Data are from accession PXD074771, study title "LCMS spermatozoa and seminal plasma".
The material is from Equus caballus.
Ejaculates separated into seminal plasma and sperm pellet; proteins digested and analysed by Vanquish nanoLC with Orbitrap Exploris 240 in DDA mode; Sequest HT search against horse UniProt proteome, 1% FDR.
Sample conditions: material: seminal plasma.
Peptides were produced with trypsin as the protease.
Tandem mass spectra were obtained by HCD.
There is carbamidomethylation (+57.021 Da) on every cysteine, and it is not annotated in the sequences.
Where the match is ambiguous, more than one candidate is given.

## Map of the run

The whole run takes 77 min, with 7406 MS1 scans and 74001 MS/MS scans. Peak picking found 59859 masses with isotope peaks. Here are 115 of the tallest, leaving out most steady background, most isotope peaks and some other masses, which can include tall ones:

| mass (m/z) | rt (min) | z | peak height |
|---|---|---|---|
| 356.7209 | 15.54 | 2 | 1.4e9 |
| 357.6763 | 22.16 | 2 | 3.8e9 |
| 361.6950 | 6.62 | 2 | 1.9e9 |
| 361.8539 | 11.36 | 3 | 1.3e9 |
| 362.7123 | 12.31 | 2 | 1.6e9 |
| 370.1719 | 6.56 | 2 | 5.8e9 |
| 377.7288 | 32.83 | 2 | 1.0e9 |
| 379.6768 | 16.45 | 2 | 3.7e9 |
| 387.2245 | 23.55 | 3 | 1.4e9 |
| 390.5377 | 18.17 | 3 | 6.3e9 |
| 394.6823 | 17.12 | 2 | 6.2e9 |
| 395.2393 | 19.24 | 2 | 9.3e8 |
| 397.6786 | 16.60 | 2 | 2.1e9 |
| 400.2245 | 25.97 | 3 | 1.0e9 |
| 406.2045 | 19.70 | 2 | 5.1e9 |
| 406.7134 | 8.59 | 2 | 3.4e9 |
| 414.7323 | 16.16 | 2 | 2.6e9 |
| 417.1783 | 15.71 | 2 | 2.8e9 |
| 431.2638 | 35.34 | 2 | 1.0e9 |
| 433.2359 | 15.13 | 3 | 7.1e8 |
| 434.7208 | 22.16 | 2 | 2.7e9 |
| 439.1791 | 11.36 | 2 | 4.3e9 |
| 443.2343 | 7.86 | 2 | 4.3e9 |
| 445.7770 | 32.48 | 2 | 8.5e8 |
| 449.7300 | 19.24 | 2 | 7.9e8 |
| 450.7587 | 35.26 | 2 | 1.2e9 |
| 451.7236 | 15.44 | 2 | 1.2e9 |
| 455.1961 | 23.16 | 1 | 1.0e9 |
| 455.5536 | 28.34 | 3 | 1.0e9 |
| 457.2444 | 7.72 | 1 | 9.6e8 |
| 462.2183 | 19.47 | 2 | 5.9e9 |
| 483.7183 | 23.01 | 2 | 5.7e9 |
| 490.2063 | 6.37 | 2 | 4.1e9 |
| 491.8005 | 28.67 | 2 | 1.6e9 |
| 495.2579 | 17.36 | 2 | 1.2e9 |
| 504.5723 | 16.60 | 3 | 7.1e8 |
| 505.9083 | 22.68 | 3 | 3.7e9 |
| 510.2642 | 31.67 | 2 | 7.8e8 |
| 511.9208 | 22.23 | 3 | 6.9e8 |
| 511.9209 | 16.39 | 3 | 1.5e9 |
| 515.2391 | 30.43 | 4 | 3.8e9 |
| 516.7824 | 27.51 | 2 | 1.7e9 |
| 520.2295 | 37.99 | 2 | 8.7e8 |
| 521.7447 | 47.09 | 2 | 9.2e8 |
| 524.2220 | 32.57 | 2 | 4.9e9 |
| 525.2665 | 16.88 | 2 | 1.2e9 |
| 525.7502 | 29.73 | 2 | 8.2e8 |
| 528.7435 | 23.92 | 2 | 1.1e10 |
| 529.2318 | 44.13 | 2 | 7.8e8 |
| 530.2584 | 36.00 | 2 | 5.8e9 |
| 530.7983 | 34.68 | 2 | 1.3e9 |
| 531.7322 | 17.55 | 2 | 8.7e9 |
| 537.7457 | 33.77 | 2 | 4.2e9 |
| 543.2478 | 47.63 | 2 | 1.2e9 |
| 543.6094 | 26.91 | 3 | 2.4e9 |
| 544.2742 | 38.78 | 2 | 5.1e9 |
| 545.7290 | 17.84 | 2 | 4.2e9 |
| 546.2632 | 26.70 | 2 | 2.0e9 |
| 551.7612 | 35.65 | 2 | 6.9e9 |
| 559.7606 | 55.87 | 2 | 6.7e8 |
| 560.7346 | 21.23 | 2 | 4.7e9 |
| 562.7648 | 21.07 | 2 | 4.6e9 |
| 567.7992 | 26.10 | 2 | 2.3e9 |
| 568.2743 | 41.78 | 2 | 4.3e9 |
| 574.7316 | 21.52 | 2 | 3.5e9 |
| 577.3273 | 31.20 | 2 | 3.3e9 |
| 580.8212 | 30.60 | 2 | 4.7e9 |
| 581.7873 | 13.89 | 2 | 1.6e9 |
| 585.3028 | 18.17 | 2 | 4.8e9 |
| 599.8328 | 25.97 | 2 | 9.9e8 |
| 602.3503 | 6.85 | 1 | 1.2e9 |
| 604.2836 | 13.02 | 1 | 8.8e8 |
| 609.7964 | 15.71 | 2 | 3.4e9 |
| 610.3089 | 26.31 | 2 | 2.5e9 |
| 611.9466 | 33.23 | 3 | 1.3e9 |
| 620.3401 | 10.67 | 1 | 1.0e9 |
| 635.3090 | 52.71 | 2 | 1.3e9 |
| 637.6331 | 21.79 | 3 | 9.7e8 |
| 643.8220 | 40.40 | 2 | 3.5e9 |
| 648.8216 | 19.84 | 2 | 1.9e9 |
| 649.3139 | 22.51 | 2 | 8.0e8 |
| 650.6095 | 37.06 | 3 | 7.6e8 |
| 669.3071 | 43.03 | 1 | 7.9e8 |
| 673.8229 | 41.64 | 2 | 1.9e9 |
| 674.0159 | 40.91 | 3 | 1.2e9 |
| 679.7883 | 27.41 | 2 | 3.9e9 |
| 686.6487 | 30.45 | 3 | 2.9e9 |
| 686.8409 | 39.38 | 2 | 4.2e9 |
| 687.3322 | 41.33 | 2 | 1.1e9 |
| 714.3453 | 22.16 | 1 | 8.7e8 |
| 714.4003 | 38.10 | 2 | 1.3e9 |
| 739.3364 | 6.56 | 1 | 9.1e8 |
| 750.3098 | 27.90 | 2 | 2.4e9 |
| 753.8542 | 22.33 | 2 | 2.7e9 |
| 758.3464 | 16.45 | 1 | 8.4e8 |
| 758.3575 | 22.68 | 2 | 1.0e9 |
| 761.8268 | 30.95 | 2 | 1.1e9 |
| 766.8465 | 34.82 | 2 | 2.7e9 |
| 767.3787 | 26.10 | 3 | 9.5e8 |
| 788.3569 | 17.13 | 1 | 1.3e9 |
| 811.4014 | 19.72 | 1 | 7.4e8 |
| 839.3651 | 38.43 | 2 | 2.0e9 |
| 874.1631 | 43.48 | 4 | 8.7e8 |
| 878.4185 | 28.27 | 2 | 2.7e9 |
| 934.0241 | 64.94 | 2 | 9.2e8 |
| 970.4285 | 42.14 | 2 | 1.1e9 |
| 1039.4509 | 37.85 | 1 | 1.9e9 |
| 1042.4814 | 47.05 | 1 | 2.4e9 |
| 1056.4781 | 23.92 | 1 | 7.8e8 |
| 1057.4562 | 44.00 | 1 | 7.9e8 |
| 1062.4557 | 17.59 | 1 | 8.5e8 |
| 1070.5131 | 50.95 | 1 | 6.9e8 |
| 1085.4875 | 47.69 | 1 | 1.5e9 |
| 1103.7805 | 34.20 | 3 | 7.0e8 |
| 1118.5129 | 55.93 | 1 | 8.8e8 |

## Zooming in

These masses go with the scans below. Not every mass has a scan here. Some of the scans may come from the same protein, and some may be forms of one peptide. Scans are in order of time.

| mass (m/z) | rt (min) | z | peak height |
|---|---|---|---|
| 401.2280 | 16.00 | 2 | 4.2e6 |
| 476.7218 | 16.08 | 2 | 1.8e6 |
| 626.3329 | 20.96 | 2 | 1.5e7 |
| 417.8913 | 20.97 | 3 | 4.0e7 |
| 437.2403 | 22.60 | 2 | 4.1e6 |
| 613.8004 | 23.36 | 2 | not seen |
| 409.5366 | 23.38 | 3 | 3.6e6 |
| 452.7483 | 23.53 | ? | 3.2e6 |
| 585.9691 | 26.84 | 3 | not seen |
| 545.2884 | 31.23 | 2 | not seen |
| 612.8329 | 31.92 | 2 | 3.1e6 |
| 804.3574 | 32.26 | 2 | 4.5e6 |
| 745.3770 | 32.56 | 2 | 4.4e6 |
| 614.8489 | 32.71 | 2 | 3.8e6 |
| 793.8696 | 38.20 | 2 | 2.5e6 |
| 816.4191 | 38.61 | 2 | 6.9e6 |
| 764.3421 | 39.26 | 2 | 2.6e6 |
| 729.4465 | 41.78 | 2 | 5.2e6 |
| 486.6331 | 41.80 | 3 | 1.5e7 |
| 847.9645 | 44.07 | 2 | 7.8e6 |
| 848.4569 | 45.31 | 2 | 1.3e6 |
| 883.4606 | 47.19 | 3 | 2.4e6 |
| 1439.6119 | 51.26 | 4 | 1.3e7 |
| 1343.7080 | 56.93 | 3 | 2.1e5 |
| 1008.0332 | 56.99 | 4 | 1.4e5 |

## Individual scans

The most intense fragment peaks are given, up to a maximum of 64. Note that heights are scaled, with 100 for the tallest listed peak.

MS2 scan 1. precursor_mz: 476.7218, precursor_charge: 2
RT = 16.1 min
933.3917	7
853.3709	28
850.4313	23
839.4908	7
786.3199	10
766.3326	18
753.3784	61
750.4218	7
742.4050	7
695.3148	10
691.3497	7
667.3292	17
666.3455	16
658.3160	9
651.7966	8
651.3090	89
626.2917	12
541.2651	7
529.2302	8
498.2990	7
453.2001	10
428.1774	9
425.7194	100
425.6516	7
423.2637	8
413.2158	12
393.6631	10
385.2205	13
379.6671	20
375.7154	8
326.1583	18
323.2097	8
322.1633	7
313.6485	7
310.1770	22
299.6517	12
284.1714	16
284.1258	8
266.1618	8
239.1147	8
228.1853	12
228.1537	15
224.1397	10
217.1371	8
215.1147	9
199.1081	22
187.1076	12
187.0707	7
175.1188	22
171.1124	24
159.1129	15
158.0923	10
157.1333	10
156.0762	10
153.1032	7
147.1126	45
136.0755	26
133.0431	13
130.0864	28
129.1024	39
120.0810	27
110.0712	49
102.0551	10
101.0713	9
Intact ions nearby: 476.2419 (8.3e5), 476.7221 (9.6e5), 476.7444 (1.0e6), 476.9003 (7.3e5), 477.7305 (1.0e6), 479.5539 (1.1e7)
Marked peaks: 102.0551: imm. E, 136.0755: imm. Y, 158.0923: y1-17, 159.1129: a2, 175.1188: y1, 187.1076: b2, 284.1258: b3-18, 326.1583: y5^2+, 651.3090: y5, 766.3326: y6, 853.3709: y7
Suggested sequence: VSDPESYR (99%)
Protein: Sodium/potassium-transporting ATPase subunit beta (A0A9R1SC67)

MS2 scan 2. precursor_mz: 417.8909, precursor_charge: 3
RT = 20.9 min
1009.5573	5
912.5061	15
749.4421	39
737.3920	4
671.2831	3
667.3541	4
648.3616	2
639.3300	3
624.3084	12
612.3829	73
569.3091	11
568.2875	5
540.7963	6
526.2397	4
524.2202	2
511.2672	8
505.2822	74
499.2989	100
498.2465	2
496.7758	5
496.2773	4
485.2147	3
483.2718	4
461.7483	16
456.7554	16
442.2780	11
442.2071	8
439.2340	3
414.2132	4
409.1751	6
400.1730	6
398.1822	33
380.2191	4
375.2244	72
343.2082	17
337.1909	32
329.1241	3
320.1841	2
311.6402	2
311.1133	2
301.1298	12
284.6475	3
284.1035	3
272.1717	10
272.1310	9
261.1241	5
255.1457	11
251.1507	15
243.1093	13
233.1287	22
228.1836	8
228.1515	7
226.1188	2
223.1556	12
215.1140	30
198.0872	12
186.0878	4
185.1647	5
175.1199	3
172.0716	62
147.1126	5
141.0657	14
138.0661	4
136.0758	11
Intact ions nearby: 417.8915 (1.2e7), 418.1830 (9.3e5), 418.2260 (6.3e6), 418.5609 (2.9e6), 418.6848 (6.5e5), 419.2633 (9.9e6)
Marked peaks: 136.0758: imm. Y, 172.0716: b3, 175.1199: y1, 186.0878: internal GGA, 215.1140: a4, 223.1556: internal HL-28, 226.1188: internal GAP, 233.1287: internal PY-28, 243.1093: b4, 251.1507: internal HL, 255.1457: y2-17, 261.1241: internal PY, 272.1717: y2, 301.1298: internal YH, 311.6402: b7-18^2+, 343.2082: y3, 375.2244: y7^2+, 398.1822: internal PYH, 414.2132: internal YHL, 442.2780: y4, 456.7554: y8^2+, 485.2147: b6-18, 499.2989: y5, 505.2822: y9^2+, 511.2672: internal PYHL, 540.7963: y10^2+, 568.2875: internal PYHLG, 569.3091: y11^2+, 612.3829: y6, 667.3541: internal PYHLGV, 749.4421: y7, 912.5061: y8, 1009.5573: y9
Suggested sequence: GGGAPYHLGVAPR (99%)
Protein: Alpha-mannosidase (MAN2B1, A0A3Q2L4I6)

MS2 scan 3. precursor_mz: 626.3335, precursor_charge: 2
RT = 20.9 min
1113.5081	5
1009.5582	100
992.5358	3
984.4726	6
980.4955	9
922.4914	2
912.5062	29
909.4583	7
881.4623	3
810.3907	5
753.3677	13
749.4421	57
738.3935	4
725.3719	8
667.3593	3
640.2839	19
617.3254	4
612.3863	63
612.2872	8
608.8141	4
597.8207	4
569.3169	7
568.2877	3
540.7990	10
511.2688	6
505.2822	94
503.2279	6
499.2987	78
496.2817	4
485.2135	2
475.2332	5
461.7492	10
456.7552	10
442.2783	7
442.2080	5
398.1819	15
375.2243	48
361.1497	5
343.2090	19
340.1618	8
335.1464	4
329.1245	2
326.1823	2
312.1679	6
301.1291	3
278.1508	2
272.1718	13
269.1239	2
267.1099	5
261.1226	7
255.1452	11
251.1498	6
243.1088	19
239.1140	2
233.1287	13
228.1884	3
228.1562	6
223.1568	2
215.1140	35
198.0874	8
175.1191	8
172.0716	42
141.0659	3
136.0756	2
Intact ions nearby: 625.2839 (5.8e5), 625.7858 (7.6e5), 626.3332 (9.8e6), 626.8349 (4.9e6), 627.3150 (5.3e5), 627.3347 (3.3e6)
The same neutral mass as scan 2, in a different charge state and at about the same time. Shared peaks include that scan's y7, y7^2+, y8, y8^2+, y9, y9^2+, y10^2+ and y11^2+.
Marked peaks: 136.0756: imm. Y, 172.0716: b3, 175.1191: y1, 215.1140: a4, 223.1568: internal HL-28, 233.1287: internal PY-28, 243.1088: b4, 251.1498: internal HL, 255.1452: y2-17, 261.1226: internal PY, 272.1718: y2, 301.1291: internal YH, 312.1679: a5, 326.1823: y3-17, 340.1618: b5, 343.2090: y3, 375.2243: y7^2+, 398.1819: internal PYH, 442.2783: y4, 456.7552: y8^2+, 475.2332: a6, 485.2135: b6-18, 499.2987: y5, 503.2279: b6, 505.2822: y9^2+, 511.2688: internal PYHL, 540.7990: y10^2+, 568.2877: internal PYHLG, 569.3169: y11^2+, 597.8207: y12^2+, 612.2872: a7, 612.3863: y6, 617.3254: p-18^2+, 640.2839: b7, 667.3593: internal PYHLGV, 725.3719: a8, 749.4421: y7, 753.3677: b8, 810.3907: b9, 881.4623: a10, 909.4583: b10, 912.5062: y8, 980.4955: b11, 992.5358: y9-17, 1009.5582: y9
Suggested sequence: GGGAPYHLGVAPR (99%)
Protein: Alpha-mannosidase (MAN2B1, A0A3Q2L4I6)

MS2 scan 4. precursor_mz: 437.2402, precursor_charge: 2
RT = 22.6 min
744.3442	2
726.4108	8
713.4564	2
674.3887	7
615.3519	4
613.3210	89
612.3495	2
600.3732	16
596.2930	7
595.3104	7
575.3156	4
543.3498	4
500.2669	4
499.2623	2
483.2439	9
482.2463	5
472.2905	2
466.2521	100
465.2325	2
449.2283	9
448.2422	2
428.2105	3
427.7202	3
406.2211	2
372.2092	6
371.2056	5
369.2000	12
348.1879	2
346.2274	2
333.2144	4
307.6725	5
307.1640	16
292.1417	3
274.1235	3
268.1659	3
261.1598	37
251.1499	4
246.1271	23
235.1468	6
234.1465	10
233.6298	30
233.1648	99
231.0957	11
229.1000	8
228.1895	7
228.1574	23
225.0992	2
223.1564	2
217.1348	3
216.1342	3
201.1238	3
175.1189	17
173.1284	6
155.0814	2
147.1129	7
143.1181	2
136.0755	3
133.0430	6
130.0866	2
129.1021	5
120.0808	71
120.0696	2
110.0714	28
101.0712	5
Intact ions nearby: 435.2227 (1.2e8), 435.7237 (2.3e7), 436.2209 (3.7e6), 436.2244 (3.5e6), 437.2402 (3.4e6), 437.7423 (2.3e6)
Marked peaks: 110.0714: imm. H, 120.0808: imm. F, 155.0814: internal PG, 175.1189: y1, 233.1648: a2, 233.6298: y4^2+, 261.1598: b2, 292.1417: internal PGH, 307.1640: y5^2+, 369.2000: y3, 448.2422: y4-18, 449.2283: y4-17, 466.2521: y4, 596.2930: y5-17, 613.3210: y5, 726.4108: y6
Suggested sequence: FIFPGHR (99%)
Protein: Lipocalin 8 (LCN8, F6VYZ0)

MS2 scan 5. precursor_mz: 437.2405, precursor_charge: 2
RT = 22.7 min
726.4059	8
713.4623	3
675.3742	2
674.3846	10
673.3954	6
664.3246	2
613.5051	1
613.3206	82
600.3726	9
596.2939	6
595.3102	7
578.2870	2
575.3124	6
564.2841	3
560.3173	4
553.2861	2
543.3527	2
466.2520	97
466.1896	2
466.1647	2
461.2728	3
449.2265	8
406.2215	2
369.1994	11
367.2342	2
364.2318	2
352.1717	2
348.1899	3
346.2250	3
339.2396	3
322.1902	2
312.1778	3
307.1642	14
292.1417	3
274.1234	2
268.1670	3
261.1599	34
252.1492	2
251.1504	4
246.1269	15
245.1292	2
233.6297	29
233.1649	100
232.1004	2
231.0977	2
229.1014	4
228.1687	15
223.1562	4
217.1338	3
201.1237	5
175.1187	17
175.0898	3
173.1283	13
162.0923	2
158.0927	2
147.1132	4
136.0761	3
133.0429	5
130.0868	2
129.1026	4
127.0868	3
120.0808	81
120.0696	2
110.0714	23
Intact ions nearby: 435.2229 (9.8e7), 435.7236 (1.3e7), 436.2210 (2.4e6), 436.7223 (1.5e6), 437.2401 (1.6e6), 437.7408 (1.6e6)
Same precursor as scan 4 and at about the same time. Recurring here: scan 4's b2, y1, y3, y4, y4^2+, y5, y5^2+ and y6.
Marked peaks: 110.0714: imm. H, 120.0808: imm. F, 158.0927: y1-17, 175.1187: y1, 217.1338: internal FP-28, 233.1649: a2, 233.6297: y4^2+, 245.1292: internal FP, 261.1599: b2, 292.1417: internal PGH, 307.1642: y5^2+, 312.1778: y2, 352.1717: y3-17, 369.1994: y3, 449.2265: y4-17, 466.2520: y4, 596.2939: y5-17, 613.3206: y5, 726.4059: y6
Suggested sequence: FIFPGHR (99%)
Protein: Lipocalin 8 (LCN8, F6VYZ0)

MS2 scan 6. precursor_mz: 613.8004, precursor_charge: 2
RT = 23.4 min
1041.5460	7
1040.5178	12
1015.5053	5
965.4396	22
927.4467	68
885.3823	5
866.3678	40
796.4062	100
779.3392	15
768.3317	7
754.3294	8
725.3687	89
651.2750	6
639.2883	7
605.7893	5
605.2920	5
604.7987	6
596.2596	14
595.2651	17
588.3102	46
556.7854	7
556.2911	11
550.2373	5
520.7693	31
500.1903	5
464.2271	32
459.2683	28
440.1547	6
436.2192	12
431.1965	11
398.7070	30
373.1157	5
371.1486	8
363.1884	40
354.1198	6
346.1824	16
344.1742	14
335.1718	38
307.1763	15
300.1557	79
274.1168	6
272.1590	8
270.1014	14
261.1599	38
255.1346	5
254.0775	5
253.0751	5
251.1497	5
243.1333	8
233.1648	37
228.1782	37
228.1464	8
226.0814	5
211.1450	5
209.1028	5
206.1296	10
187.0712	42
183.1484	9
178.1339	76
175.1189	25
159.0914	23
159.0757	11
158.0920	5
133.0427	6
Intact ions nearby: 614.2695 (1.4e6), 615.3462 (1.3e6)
Marked peaks: 158.0920: y1-17, 159.0757: a2, 175.1189: y1, 187.0712: b2, 209.1028: internal AH, 243.1333: internal EL, 272.1590: a3, 300.1557: b3, 346.1824: y3, 363.1884: y6^2+, 398.7070: y7^2+, 431.1965: b4, 459.2683: y4, 464.2271: y8^2+, 520.7693: y9^2+, 556.2911: y10^2+, 588.3102: y5, 604.7987: p-18^2+, 605.2920: p-17^2+, 605.7893: p-17^2+ iso1, 639.2883: b6, 725.3687: y6, 768.3317: b7, 796.4062: y7, 927.4467: y8
Suggested sequence: DALMAHELGNR (99%)
Protein: Delta-aminolevulinic acid dehydratase (ALAD, F6VCE9)

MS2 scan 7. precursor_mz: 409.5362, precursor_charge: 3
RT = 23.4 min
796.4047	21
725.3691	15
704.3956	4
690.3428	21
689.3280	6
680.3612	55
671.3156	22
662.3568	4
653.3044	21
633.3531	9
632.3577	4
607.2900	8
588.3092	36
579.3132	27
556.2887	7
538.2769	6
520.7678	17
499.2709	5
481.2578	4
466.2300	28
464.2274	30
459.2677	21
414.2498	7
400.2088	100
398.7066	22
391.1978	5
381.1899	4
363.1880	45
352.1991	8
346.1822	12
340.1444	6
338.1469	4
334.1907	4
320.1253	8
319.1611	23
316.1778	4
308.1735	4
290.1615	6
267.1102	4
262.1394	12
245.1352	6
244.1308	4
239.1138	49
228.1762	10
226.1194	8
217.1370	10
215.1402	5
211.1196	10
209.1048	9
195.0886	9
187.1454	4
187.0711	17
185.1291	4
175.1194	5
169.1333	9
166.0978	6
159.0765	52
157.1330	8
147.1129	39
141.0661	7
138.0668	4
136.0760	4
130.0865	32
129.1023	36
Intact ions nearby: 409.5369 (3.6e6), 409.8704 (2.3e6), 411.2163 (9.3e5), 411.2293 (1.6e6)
The same neutral mass as scan 6, at another charge and at about the same time. Recurring here: that scan's y5, y6, y6^2+, y7, y7^2+, y8^2+, y9^2+ and y10^2+.
Marked peaks: 159.0765: a2, 175.1194: y1, 187.0711: b2, 338.1469: internal AHE, 340.1444: internal MAH, 346.1822: y3, 363.1880: y6^2+, 398.7066: y7^2+, 459.2677: y4, 464.2274: y8^2+, 520.7678: y9^2+, 556.2887: y10^2+, 588.3092: y5, 725.3691: y6, 796.4047: y7
Suggested sequence: DALMAHELGNR (99%)
Protein: Delta-aminolevulinic acid dehydratase (ALAD, F6VCE9)

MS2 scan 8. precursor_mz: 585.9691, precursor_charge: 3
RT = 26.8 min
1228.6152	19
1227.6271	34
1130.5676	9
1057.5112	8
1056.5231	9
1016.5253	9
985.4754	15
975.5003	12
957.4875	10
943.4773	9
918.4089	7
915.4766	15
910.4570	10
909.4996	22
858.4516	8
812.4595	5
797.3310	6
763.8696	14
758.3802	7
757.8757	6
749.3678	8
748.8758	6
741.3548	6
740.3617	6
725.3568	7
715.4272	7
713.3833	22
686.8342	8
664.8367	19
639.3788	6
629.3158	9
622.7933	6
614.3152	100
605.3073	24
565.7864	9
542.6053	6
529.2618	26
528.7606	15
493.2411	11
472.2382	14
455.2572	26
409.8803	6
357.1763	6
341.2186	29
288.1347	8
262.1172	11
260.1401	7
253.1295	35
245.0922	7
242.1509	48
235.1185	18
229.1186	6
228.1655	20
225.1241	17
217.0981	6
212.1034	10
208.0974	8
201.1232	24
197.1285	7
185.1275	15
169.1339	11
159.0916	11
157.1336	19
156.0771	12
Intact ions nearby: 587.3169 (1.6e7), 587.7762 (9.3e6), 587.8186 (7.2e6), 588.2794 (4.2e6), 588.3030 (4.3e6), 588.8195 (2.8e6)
Marked peaks: 156.0771: y1, 159.0916: imm. W, 212.1034: internal PN, 225.1241: b2-17, 235.1185: y2-18, 242.1509: b2, 253.1295: y2, 260.1401: internal WT-28, 288.1347: internal WT, 565.7864: y11^2+, 605.3073: y6, 614.3152: y12^2+, 664.8367: y13^2+, 740.3617: b6, 748.8758: y14-18^2+, 749.3678: y14-17^2+, 757.8757: y14^2+, 758.3802: y14^2+ iso1, 858.4516: y8, 915.4766: y9, 1016.5253: y10, 1130.5676: y11, 1227.6271: y12
Suggested sequence: LQWTPNTGPRPGPTPH (99%)
Protein: Alpha-mannosidase (MAN2B1, A0A3Q2L4I6)

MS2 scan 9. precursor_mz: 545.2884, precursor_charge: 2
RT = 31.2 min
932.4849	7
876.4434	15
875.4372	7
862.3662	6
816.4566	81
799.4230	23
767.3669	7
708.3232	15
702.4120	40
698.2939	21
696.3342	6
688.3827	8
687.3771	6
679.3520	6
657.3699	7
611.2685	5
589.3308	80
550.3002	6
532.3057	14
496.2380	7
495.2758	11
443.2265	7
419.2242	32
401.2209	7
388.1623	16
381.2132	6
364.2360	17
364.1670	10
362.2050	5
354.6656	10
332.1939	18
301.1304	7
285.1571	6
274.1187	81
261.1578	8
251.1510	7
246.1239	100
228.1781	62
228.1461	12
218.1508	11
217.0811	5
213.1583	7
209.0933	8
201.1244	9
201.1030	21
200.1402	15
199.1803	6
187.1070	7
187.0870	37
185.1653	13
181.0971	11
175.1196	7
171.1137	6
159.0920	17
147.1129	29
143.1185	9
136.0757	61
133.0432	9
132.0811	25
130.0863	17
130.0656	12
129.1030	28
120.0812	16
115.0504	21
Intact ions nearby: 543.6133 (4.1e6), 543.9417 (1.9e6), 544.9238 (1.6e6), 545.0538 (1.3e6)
Marked peaks: 129.1030: y1-18, 130.0863: y1-17, 143.1185: internal LG-28, 147.1129: y1, 159.0920: imm. W, 171.1137: internal LG, 200.1402: y2-18, 201.1244: y2-17, 218.1508: y2, 246.1239: a2, 274.1187: b2, 285.1571: internal NLG, 301.1304: internal WN, 332.1939: y3, 388.1623: b3, 419.2242: y4, 532.3057: y5, 589.3308: y6, 702.4120: y7, 799.4230: y8-17, 816.4566: y8
Suggested sequence: SWNLGLSNAK (99%)
Protein: Cation-independent mannose-6-phosphate receptor (IGF2R, F6VWA8)

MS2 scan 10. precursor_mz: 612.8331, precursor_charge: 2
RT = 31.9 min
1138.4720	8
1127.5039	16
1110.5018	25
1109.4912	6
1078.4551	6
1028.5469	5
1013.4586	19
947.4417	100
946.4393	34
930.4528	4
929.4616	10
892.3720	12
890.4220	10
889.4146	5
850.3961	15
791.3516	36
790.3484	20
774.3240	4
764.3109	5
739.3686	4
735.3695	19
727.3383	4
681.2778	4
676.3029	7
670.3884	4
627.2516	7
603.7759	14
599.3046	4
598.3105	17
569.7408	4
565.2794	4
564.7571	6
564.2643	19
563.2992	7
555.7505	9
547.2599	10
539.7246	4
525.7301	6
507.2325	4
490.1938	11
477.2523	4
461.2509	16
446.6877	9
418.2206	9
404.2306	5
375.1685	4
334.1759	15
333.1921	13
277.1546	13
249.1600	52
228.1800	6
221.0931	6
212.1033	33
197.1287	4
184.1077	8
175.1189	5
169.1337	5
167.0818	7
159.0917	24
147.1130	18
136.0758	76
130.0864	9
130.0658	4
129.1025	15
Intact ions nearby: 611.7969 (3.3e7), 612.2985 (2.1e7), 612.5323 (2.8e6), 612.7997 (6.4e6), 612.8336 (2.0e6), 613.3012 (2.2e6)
Marked peaks: 169.1337: a2, 175.1189: y1, 197.1287: b2, 563.2992: y11^2+, 670.3884: y6, 929.4616: y9, 1028.5469: y10
Suggested sequence: VPVDGSPIDIGR (90%)
Protein: Cation-independent mannose-6-phosphate receptor (IGF2R, F6VWA8)
Apparently also in the isolation window: LYGVNEEGWR/2 at m/z 611.80, with 277.1546: b2, 334.1759: b3, 418.2206: y3, 547.2599: y4, 676.3029: y5, 790.3484: y6, 889.4146: y7, 946.4393: y8

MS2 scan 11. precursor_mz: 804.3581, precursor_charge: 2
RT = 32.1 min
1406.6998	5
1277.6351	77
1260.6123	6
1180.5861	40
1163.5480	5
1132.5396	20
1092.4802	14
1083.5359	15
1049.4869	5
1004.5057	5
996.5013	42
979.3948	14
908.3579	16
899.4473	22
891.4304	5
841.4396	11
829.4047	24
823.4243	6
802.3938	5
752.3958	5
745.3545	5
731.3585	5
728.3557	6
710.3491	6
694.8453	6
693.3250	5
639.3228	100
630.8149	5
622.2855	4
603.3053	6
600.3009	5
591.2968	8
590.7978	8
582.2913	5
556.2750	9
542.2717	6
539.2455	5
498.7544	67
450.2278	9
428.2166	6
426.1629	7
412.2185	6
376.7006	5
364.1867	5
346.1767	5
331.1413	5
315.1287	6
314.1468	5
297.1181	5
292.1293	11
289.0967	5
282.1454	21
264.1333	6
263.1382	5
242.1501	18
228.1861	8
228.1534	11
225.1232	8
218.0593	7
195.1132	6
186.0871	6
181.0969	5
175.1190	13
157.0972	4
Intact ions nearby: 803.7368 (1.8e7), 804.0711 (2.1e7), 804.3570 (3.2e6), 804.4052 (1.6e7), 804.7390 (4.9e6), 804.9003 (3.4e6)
Marked peaks: 175.1190: y1, 289.0967: b3, 908.3579: y8, 979.3948: y9, 1092.4802: y10
Suggested sequence: AGCQVIAPSDMMDGR (90%)
Protein: Delta-aminolevulinic acid dehydratase (ALAD, F6VCE9)
Apparently also in the isolation window: IQGQELTAYQPPSPPAQSGFHR/3 at m/z 803.74, with 242.1501: b2, 556.2750: b5, 731.3585: y6, 802.3938: y7, 841.4396: b8, 899.4473: y8, 996.5013: y9, 1004.5057: b9, 1083.5359: y10, 1180.5861: y11, 1277.6351: y12

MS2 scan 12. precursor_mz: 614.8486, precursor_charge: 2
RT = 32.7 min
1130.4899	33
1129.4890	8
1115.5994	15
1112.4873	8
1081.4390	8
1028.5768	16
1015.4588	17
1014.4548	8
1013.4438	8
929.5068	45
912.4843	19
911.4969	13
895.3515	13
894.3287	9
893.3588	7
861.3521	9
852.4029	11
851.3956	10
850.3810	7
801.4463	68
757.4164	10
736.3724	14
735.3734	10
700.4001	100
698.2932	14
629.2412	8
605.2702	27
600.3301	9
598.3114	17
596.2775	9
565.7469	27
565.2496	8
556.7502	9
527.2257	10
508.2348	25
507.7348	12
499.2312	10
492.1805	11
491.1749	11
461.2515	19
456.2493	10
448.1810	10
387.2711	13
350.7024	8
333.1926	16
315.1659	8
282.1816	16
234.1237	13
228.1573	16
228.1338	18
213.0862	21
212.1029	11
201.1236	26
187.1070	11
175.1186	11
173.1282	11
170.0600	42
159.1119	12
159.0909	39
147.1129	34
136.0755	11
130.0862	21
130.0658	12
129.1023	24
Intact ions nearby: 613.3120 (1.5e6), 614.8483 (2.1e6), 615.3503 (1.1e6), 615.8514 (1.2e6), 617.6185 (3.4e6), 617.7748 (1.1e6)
Marked peaks: 173.1282: a2, 175.1186: y1, 201.1236: b2, 282.1816: b3-18, 315.1659: internal SVQ, 350.7024: y6^2+, 387.2711: y3, 456.2493: y8-18^2+, 700.4001: y6, 801.4463: y7, 911.4969: y8-18, 912.4843: y8-17, 929.5068: y8, 1028.5768: y9, 1115.5994: y10
Suggested sequence: ISVQTPTDVLR (99%)
Protein: Cell surface A33 antigen (GPA33, F7DTU0)

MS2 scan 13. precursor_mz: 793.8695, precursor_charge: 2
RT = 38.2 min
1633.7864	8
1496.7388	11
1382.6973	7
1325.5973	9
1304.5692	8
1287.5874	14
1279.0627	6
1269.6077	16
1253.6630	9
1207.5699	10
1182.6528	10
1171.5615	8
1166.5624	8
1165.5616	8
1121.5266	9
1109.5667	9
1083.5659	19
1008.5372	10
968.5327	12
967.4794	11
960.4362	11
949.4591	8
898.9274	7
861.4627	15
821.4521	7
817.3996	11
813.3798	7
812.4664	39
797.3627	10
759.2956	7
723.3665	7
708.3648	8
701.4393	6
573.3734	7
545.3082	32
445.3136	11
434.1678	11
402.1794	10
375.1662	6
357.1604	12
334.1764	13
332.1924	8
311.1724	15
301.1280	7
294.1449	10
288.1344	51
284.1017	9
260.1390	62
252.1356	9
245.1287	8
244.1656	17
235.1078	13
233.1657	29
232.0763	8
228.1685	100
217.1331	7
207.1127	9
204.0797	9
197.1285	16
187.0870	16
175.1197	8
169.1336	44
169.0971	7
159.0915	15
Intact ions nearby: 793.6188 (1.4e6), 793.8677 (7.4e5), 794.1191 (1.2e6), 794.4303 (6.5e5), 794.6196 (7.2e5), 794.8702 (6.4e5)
Marked peaks: 233.1657: a2, 244.1656: y2, 545.3082: y5, 708.3648: y6, 821.4521: y7, 1165.5616: y10, 1166.5624: y10 iso1, 1325.5973: y11
Suggested sequence: FICNDDIYPGFPK via the M+1 peak (70%)
Protein: Cation-independent mannose-6-phosphate receptor (IGF2R, F6VWA8), if the peptide is right

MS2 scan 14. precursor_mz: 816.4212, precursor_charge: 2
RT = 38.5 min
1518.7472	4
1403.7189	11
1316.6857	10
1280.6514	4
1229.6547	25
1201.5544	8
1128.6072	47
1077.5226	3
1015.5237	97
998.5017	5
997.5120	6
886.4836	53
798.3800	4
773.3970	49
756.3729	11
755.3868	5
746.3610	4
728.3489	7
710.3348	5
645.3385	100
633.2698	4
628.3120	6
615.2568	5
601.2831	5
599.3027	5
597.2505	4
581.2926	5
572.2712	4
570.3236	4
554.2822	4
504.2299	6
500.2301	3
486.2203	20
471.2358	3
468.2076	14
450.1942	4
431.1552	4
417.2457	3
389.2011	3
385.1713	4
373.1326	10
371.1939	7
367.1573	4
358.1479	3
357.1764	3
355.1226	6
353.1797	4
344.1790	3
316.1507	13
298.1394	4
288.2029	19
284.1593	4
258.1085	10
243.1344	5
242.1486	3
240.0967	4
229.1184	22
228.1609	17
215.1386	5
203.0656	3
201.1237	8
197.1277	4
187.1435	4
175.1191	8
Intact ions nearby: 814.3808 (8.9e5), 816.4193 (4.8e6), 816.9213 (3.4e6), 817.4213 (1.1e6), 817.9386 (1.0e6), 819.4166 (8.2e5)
Marked peaks: 175.1191: y1, 187.1435: internal TI-28, 197.1277: internal TI-18, 201.1237: a2, 203.0656: internal DS, 215.1386: internal TI, 229.1184: b2, 242.1486: internal LQ, 243.1344: internal IE, 288.2029: y2, 298.1394: b3-18, 316.1507: b3, 344.1790: internal TIE, 353.1797: internal ELQ-18, 371.1939: internal ELQ, 385.1713: b4-18, 389.2011: internal SSTI, 417.2457: y3, 486.2203: b5-18, 504.2299: b5, 599.3027: b6-18, 628.3120: y5-17, 645.3385: y5, 728.3489: b7-18, 746.3610: b7, 755.3868: y6-18, 756.3729: y6-17, 773.3970: y6, 886.4836: y7, 997.5120: y8-18, 998.5017: y8-17, 1015.5237: y8, 1128.6072: y9, 1229.6547: y10, 1316.6857: y11, 1403.7189: y12, 1518.7472: y13
Suggested sequence: LDSSTIELQPMEIR (99%)
Protein: Alpha-mannosidase (MAN2B1, A0A3Q2L4I6)

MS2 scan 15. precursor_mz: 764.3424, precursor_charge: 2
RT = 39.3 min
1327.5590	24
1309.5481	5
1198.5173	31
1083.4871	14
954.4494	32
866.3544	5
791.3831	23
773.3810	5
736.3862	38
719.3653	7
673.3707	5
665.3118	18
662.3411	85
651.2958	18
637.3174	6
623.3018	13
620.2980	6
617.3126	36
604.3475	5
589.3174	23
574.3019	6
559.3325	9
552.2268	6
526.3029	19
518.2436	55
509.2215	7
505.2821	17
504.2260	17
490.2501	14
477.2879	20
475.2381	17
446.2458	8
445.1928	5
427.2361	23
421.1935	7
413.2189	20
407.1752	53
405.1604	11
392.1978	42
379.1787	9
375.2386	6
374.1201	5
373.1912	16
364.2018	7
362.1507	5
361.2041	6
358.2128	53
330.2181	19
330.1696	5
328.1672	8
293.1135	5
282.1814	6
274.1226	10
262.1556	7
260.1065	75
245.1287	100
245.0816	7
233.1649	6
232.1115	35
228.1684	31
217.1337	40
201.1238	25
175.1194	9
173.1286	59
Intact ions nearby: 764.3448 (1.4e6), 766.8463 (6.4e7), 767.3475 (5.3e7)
Marked peaks: 173.1286: a2, 175.1194: y1, 201.1238: b2, 330.1696: b3, 374.1201: internal EDE, 445.1928: b4, 662.3411: y5, 773.3810: y6-18, 791.3831: y6, 954.4494: y7, 1083.4871: y8, 1198.5173: y9, 1309.5481: y10-18, 1327.5590: y10
Suggested sequence: SLEDEYEPGFWR (99%)
Protein: Lipocalin 8 (LCN8, F6VYZ0)

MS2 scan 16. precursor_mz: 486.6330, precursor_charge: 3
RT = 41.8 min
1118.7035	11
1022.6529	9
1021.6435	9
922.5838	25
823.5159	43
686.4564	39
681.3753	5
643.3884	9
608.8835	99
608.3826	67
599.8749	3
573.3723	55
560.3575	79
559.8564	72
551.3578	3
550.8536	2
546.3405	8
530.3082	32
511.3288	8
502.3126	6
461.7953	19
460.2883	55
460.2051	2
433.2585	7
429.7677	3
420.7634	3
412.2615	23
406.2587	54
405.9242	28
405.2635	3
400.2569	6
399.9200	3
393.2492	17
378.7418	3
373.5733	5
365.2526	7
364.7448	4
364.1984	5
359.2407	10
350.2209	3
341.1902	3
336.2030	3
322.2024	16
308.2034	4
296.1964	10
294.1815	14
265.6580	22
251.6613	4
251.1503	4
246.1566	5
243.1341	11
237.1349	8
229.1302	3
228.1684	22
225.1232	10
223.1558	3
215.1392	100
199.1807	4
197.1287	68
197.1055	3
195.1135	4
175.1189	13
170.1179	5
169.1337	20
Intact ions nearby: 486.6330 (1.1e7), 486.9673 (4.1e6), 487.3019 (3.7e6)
Marked peaks: 169.1337: internal PV-28, 175.1189: y1, 195.1135: internal PP, 197.1287: internal PV, 215.1392: a2, 223.1558: internal HL-28, 225.1232: b2-18, 229.1302: y2-17, 237.1349: internal VH, 243.1341: b2, 246.1566: y2, 251.1503: internal HL, 294.1815: internal PPV, 296.1964: internal PVV, 336.2030: internal VVH, 350.2209: internal VHL, 359.2407: y3, 373.5733: y10^3+, 393.2492: internal PPVV, 405.9242: y11^3+, 412.2615: y7^2+, 433.2585: internal PVVH, 460.2883: y4, 461.7953: y8^2+, 511.3288: y9^2+, 530.3082: internal PPVVH, 546.3405: internal PVVHL, 550.8536: y10-18^2+, 551.3578: y10-18^2+ iso1, 559.8564: y10^2+, 560.3575: y10^2+ iso1, 573.3723: y5, 599.8749: y11-17^2+, 608.3826: y11^2+, 608.8835: y11^2+ iso1, 643.3884: internal PPVVHL, 686.4564: y6, 823.5159: y7, 922.5838: y8, 1021.6435: y9, 1022.6529: y9 iso1, 1118.7035: y10
Suggested sequence: ELPPVVHLLTLAR (99%)
Protein: Alpha-mannosidase (MAN2B1, A0A3Q2L4I6)

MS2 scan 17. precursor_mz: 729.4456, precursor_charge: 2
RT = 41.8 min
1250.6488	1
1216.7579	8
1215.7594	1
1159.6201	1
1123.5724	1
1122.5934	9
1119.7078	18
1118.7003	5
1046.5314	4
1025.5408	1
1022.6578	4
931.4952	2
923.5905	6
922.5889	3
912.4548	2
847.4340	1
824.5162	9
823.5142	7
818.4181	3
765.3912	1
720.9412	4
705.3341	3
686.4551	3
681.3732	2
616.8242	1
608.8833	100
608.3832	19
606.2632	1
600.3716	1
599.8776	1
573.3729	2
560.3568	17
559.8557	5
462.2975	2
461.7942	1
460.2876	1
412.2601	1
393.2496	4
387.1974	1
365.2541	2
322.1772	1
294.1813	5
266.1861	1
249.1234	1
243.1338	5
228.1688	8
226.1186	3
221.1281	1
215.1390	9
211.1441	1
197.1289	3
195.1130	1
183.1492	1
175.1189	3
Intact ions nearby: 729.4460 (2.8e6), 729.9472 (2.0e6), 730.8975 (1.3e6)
The same neutral mass as scan 16, in a different charge state and at about the same time. Shared peaks include scan 16's y6, y7, y7^2+, y8, y8^2+, y10, y10^2+ and y11^2+.
Marked peaks: 175.1189: y1, 215.1390: a2, 243.1338: b2, 294.1813: internal PPV, 322.1772: b3-18, 393.2496: internal PPVV, 412.2601: y7^2+, 460.2876: y4, 461.7942: y8^2+, 559.8557: y10^2+, 573.3729: y5, 608.3832: y11^2+, 686.4551: y6, 720.9412: p-17^2+, 823.5142: y7, 922.5889: y8, 1118.7003: y10, 1215.7594: y11
Suggested sequence: ELPPVVHLLTLAR (99%)
Protein: Alpha-mannosidase (MAN2B1, A0A3Q2L4I6)
Apparently also in the isolation window: AGATLDLLVENMGR/2 at m/z 730.38, with 606.2632: y5, 705.3341: y6, 818.4181: y7, 1046.5314: y9, 1159.6201: y10

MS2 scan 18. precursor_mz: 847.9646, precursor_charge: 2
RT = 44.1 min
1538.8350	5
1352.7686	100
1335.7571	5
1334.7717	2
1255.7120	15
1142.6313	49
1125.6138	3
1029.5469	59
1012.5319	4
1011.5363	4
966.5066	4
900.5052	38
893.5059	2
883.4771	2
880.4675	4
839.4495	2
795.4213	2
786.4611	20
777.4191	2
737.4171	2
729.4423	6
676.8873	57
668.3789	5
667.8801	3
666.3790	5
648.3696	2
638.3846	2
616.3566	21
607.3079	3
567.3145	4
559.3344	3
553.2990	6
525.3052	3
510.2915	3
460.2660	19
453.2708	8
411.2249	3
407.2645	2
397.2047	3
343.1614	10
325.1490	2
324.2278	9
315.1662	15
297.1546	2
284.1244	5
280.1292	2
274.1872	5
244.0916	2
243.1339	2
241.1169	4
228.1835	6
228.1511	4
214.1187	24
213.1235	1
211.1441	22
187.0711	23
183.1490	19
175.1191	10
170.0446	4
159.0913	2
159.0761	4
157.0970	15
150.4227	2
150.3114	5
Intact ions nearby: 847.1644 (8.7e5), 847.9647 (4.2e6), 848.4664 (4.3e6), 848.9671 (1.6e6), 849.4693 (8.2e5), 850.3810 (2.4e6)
Marked peaks: 157.0970: b2, 159.0761: internal GE-28, 159.0913: imm. W, 175.1191: y1, 183.1490: internal PL-28, 187.0711: internal GE, 211.1441: internal PL, 214.1187: b3, 243.1339: internal LE, 244.0916: internal EN, 274.1872: y2, 284.1244: internal GEP, 315.1662: a4, 324.2278: internal PLL, 325.1490: b4-18, 343.1614: b4, 397.2047: internal GEPL, 453.2708: internal EPLL, 460.2660: y3, 525.3052: a6, 553.2990: b6, 559.3344: y4, 567.3145: internal PLLEN, 616.3566: y5, 638.3846: a7, 648.3696: b7-18, 666.3790: b7, 667.8801: y12-18^2+, 668.3789: y12-17^2+, 676.8873: y12^2+, 729.4423: y6, 777.4191: b8-18, 786.4611: y7, 795.4213: b8, 839.4495: p-17^2+, 883.4771: y8-17, 900.5052: y8, 1011.5363: y9-18, 1012.5319: y9-18 iso1, 1029.5469: y9, 1125.6138: y10-17, 1142.6313: y10, 1255.7120: y11, 1352.7686: y12, 1538.8350: y14
Suggested sequence: GVGEPLLENGLGVWVR (99%)
Protein: Alpha-mannosidase (MAN2B1, A0A3Q2L4I6)

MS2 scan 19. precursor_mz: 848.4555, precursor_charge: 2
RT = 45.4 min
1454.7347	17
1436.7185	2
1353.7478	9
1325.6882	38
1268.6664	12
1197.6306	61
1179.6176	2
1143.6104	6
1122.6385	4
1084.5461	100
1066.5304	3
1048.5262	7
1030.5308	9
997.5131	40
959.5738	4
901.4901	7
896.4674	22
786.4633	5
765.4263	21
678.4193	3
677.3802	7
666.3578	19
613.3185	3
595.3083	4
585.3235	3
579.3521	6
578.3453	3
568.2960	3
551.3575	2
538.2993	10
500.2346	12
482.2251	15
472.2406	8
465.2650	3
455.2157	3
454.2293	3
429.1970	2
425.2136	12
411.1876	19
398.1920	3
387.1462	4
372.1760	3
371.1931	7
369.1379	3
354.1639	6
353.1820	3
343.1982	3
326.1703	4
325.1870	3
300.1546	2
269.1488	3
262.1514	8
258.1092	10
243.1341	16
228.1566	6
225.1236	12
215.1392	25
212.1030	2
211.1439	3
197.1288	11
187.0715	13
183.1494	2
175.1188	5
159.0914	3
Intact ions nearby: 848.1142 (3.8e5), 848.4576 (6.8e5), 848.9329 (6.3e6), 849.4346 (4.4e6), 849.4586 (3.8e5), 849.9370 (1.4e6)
Against scan 18, the neutral mass is about 0.98 Da heavier. The peaks in common include scan 18's y1 and y7. Shifted by that mass, divided by the ion's charge: scan 18's y8 to 901.4901, y9 to 1030.5308, y10 to 1143.6104, y12 to 1353.7478, y12^2+ to 677.3802.
Marked peaks: 159.0914: imm. W, 175.1188: y1, 677.3802: y12^2+, 786.4633: y7, 901.4901: y8, 1030.5308: y9, 1143.6104: y10, 1353.7478: y12
Suggested sequence: GVGEPLLEN[Deamidated]GLGVWVR (55%)
Protein: Alpha-mannosidase (MAN2B1, A0A3Q2L4I6), if the peptide is right

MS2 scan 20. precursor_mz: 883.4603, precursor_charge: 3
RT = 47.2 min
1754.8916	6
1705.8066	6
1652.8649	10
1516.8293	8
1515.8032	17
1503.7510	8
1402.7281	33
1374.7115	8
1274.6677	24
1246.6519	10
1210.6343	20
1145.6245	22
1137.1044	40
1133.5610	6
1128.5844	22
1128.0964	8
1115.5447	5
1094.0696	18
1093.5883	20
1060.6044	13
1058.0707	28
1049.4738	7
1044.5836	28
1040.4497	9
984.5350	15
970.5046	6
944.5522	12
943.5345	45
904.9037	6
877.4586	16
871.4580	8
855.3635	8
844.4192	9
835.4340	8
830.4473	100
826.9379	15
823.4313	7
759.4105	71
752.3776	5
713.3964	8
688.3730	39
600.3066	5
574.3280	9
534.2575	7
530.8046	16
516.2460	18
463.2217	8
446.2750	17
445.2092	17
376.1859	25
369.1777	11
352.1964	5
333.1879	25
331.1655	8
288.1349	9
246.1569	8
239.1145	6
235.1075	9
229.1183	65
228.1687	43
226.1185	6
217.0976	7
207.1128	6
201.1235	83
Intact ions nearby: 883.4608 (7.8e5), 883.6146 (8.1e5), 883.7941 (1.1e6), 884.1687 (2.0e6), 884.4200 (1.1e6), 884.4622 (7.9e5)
Marked peaks: 201.1235: a2, 207.1128: internal FS-28, 217.0976: internal FS-18, 229.1183: b2, 235.1075: internal FS, 239.1145: internal TH, 246.1569: y2, 333.1879: y3, 352.1964: internal ITH, 376.1859: b3, 445.2092: b4-18, 446.2750: y4, 463.2217: b4, 516.2460: b5-18, 534.2575: b5, 574.3280: y5, 688.3730: y6, 752.3776: b13^2+, 759.4105: y7, 826.9379: y15^2+, 830.4473: y8, 844.4192: b15-18^2+, 877.4586: y16^2+, 943.5345: y9, 984.5350: y18^2+, 1044.5836: y10, 1058.0707: y19^2+, 1093.5883: y20^2+, 1115.5447: b10-18, 1128.0964: y21-18^2+, 1128.5844: y11-17, 1133.5610: b10, 1137.1044: y21^2+, 1145.6245: y11, 1210.6343: y22^2+, 1246.6519: b11, 1274.6677: y12, 1374.7115: b12, 1402.7281: y13, 1503.7510: b13, 1515.8032: y14, 1652.8649: y15
Suggested sequence: DLFSAFTITHLQETTLAANQLSAR (99%)
Protein: Alpha-mannosidase (MAN2B1, A0A3Q2L4I6)

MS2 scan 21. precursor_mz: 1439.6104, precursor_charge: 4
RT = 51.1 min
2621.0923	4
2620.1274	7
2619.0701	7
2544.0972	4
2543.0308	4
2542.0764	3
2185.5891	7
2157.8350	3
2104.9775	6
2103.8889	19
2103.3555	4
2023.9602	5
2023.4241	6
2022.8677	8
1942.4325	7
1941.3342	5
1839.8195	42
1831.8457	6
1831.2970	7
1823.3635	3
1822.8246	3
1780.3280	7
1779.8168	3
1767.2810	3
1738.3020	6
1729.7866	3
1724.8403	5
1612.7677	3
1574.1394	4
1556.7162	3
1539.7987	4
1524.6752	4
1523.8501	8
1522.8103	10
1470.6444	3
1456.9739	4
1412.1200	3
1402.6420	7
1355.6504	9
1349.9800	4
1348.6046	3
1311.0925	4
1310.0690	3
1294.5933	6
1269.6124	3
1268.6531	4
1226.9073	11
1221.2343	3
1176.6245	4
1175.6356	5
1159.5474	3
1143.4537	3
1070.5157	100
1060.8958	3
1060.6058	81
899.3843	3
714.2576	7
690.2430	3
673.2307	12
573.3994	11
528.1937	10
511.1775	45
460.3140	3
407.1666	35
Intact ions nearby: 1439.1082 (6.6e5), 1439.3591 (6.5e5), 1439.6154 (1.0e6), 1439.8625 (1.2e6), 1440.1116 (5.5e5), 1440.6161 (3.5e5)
Marked peaks: no assignments
Suggested sequence: none found

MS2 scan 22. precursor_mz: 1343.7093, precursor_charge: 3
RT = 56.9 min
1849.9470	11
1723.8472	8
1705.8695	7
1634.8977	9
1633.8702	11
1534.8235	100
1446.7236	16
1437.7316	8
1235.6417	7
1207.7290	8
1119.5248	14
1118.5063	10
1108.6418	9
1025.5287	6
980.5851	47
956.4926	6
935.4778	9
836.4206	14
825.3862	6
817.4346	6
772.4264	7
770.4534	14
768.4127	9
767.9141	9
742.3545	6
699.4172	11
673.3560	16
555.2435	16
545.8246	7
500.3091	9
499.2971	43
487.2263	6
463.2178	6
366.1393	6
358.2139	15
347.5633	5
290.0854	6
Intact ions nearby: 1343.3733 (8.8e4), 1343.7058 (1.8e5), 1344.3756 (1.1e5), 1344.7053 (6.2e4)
Marked peaks: 358.2139: internal PIF, 463.2178: internal FVTD, 487.2263: b4, 499.2971: y5, 545.8246: y11-18^2+, 555.2435: internal PDDVQ, 673.3560: internal PIFVTD, 699.4172: y7, 742.3545: b7-18, 767.9141: y15^2+, 768.4127: y15^2+ iso1, 770.4534: y8, 817.4346: y16^2+, 956.4926: b9-18, 980.5851: y10, 1108.6418: y11, 1207.7290: y12, 1446.7236: b14, 1534.8235: y15, 1633.8702: y16, 1634.8977: y31^2+, 1705.8695: b16-17, 1849.9470: y18
Suggested sequence: TWQAATTTLSASNLIYPIFVTDVPDDVQPIASLPGVAR via the M+1 peak (90%)
Protein: Delta-aminolevulinic acid dehydratase (ALAD, F6VCE9)

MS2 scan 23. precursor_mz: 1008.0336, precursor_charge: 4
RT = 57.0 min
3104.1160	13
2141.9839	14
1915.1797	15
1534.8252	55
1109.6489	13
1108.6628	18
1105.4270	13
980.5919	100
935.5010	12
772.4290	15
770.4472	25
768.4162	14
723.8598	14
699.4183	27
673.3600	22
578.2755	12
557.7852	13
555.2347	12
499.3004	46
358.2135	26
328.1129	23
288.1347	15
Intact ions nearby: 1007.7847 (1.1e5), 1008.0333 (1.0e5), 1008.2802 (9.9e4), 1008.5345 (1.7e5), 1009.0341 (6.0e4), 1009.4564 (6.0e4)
Marked peaks: 288.1347: b2, 328.1129: internal PDD, 358.2135: internal PIF, 499.3004: y5, 673.3600: internal PIFVTD, 699.4183: y7, 770.4472: y8, 980.5919: y10, 1108.6628: y11, 1534.8252: y15
Suggested sequence: TWQAATTTLSASNLIYPIFVTDVPDDVQPIASLPGVAR via the M+1 peak (60%)
Protein: Delta-aminolevulinic acid dehydratase (ALAD, F6VCE9), if the peptide is right

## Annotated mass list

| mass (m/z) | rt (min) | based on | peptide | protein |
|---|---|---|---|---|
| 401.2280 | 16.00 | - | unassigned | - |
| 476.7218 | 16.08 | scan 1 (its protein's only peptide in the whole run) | VSDPESYR | Sodium/potassium-transporting ATPase subunit beta (A0A9R1SC67) (rests on one peptide) |
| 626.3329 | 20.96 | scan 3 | GGGAPYHLGVAPR | MAN2B1 |
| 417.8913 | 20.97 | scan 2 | GGGAPYHLGVAPR | MAN2B1 |
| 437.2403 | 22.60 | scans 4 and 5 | FIFPGHR | LCN8 |
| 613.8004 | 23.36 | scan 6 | DALMAHELGNR | ALAD |
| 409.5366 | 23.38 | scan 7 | DALMAHELGNR | ALAD |
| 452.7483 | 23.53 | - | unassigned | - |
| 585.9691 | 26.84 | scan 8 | LQWTPNTGPRPGPTPH | MAN2B1 |
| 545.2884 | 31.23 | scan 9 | SWNLGLSNAK | IGF2R |
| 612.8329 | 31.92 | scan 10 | VPVDGSPIDIGR | IGF2R |
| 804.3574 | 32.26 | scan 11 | AGCQVIAPSDMMDGR | ALAD |
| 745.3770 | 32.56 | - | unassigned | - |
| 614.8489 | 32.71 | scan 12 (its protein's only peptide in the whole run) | ISVQTPTDVLR | GPA33 (rests on one peptide) |
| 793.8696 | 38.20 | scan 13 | FICNDDIYPGFPK via the M+1 peak (uncertain) | IGF2R, if the peptide is right |
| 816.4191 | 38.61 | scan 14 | LDSSTIELQPMEIR | MAN2B1 |
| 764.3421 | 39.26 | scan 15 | SLEDEYEPGFWR | LCN8 |
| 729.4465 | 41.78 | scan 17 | ELPPVVHLLTLAR | MAN2B1 |
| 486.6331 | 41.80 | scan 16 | ELPPVVHLLTLAR | MAN2B1 |
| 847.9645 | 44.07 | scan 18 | GVGEPLLENGLGVWVR | MAN2B1 |
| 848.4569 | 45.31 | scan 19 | GVGEPLLEN[Deamidated]GLGVWVR (uncertain) | MAN2B1, if the peptide is right |
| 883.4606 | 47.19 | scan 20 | DLFSAFTITHLQETTLAANQLSAR | MAN2B1 |
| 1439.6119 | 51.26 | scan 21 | unassigned | - |
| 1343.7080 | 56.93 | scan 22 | TWQAATTTLSASNLIYPIFVTDVPDDVQPIASLPGVAR via the M+1 peak | ALAD |
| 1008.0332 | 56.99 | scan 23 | TWQAATTTLSASNLIYPIFVTDVPDDVQPIASLPGVAR via the M+1 peak (uncertain) | ALAD, if the peptide is right |

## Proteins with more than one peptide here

- Scans 2, 3, 8, 14, 16, 17, 18 and 20: 6 peptides of Alpha-mannosidase (MAN2B1, A0A3Q2L4I6). These scans cover residues 822-837, 872-884, 893-905, 939-962, 966-981 and 987-1000 of its 1012 residues. Scan 19 may belong here too.
- Scans 4, 5 and 15: 2 peptides of Lipocalin 8 (LCN8, F6VYZ0). These scans cover residues 90-96 and 131-142 of its 170 residues.
- Scans 6, 7, 11 and 22: 3 peptides of Delta-aminolevulinic acid dehydratase (ALAD, F6VCE9). These scans cover residues 54-91, 196-210 and 216-226 of its 365 residues. Scan 23 may belong here too.
- Scans 9 and 10: 2 peptides of Cation-independent mannose-6-phosphate receptor (IGF2R, F6VWA8). These scans cover residues 667-676 and 1694-1705 of its 2472 residues. Scan 13 may belong here too.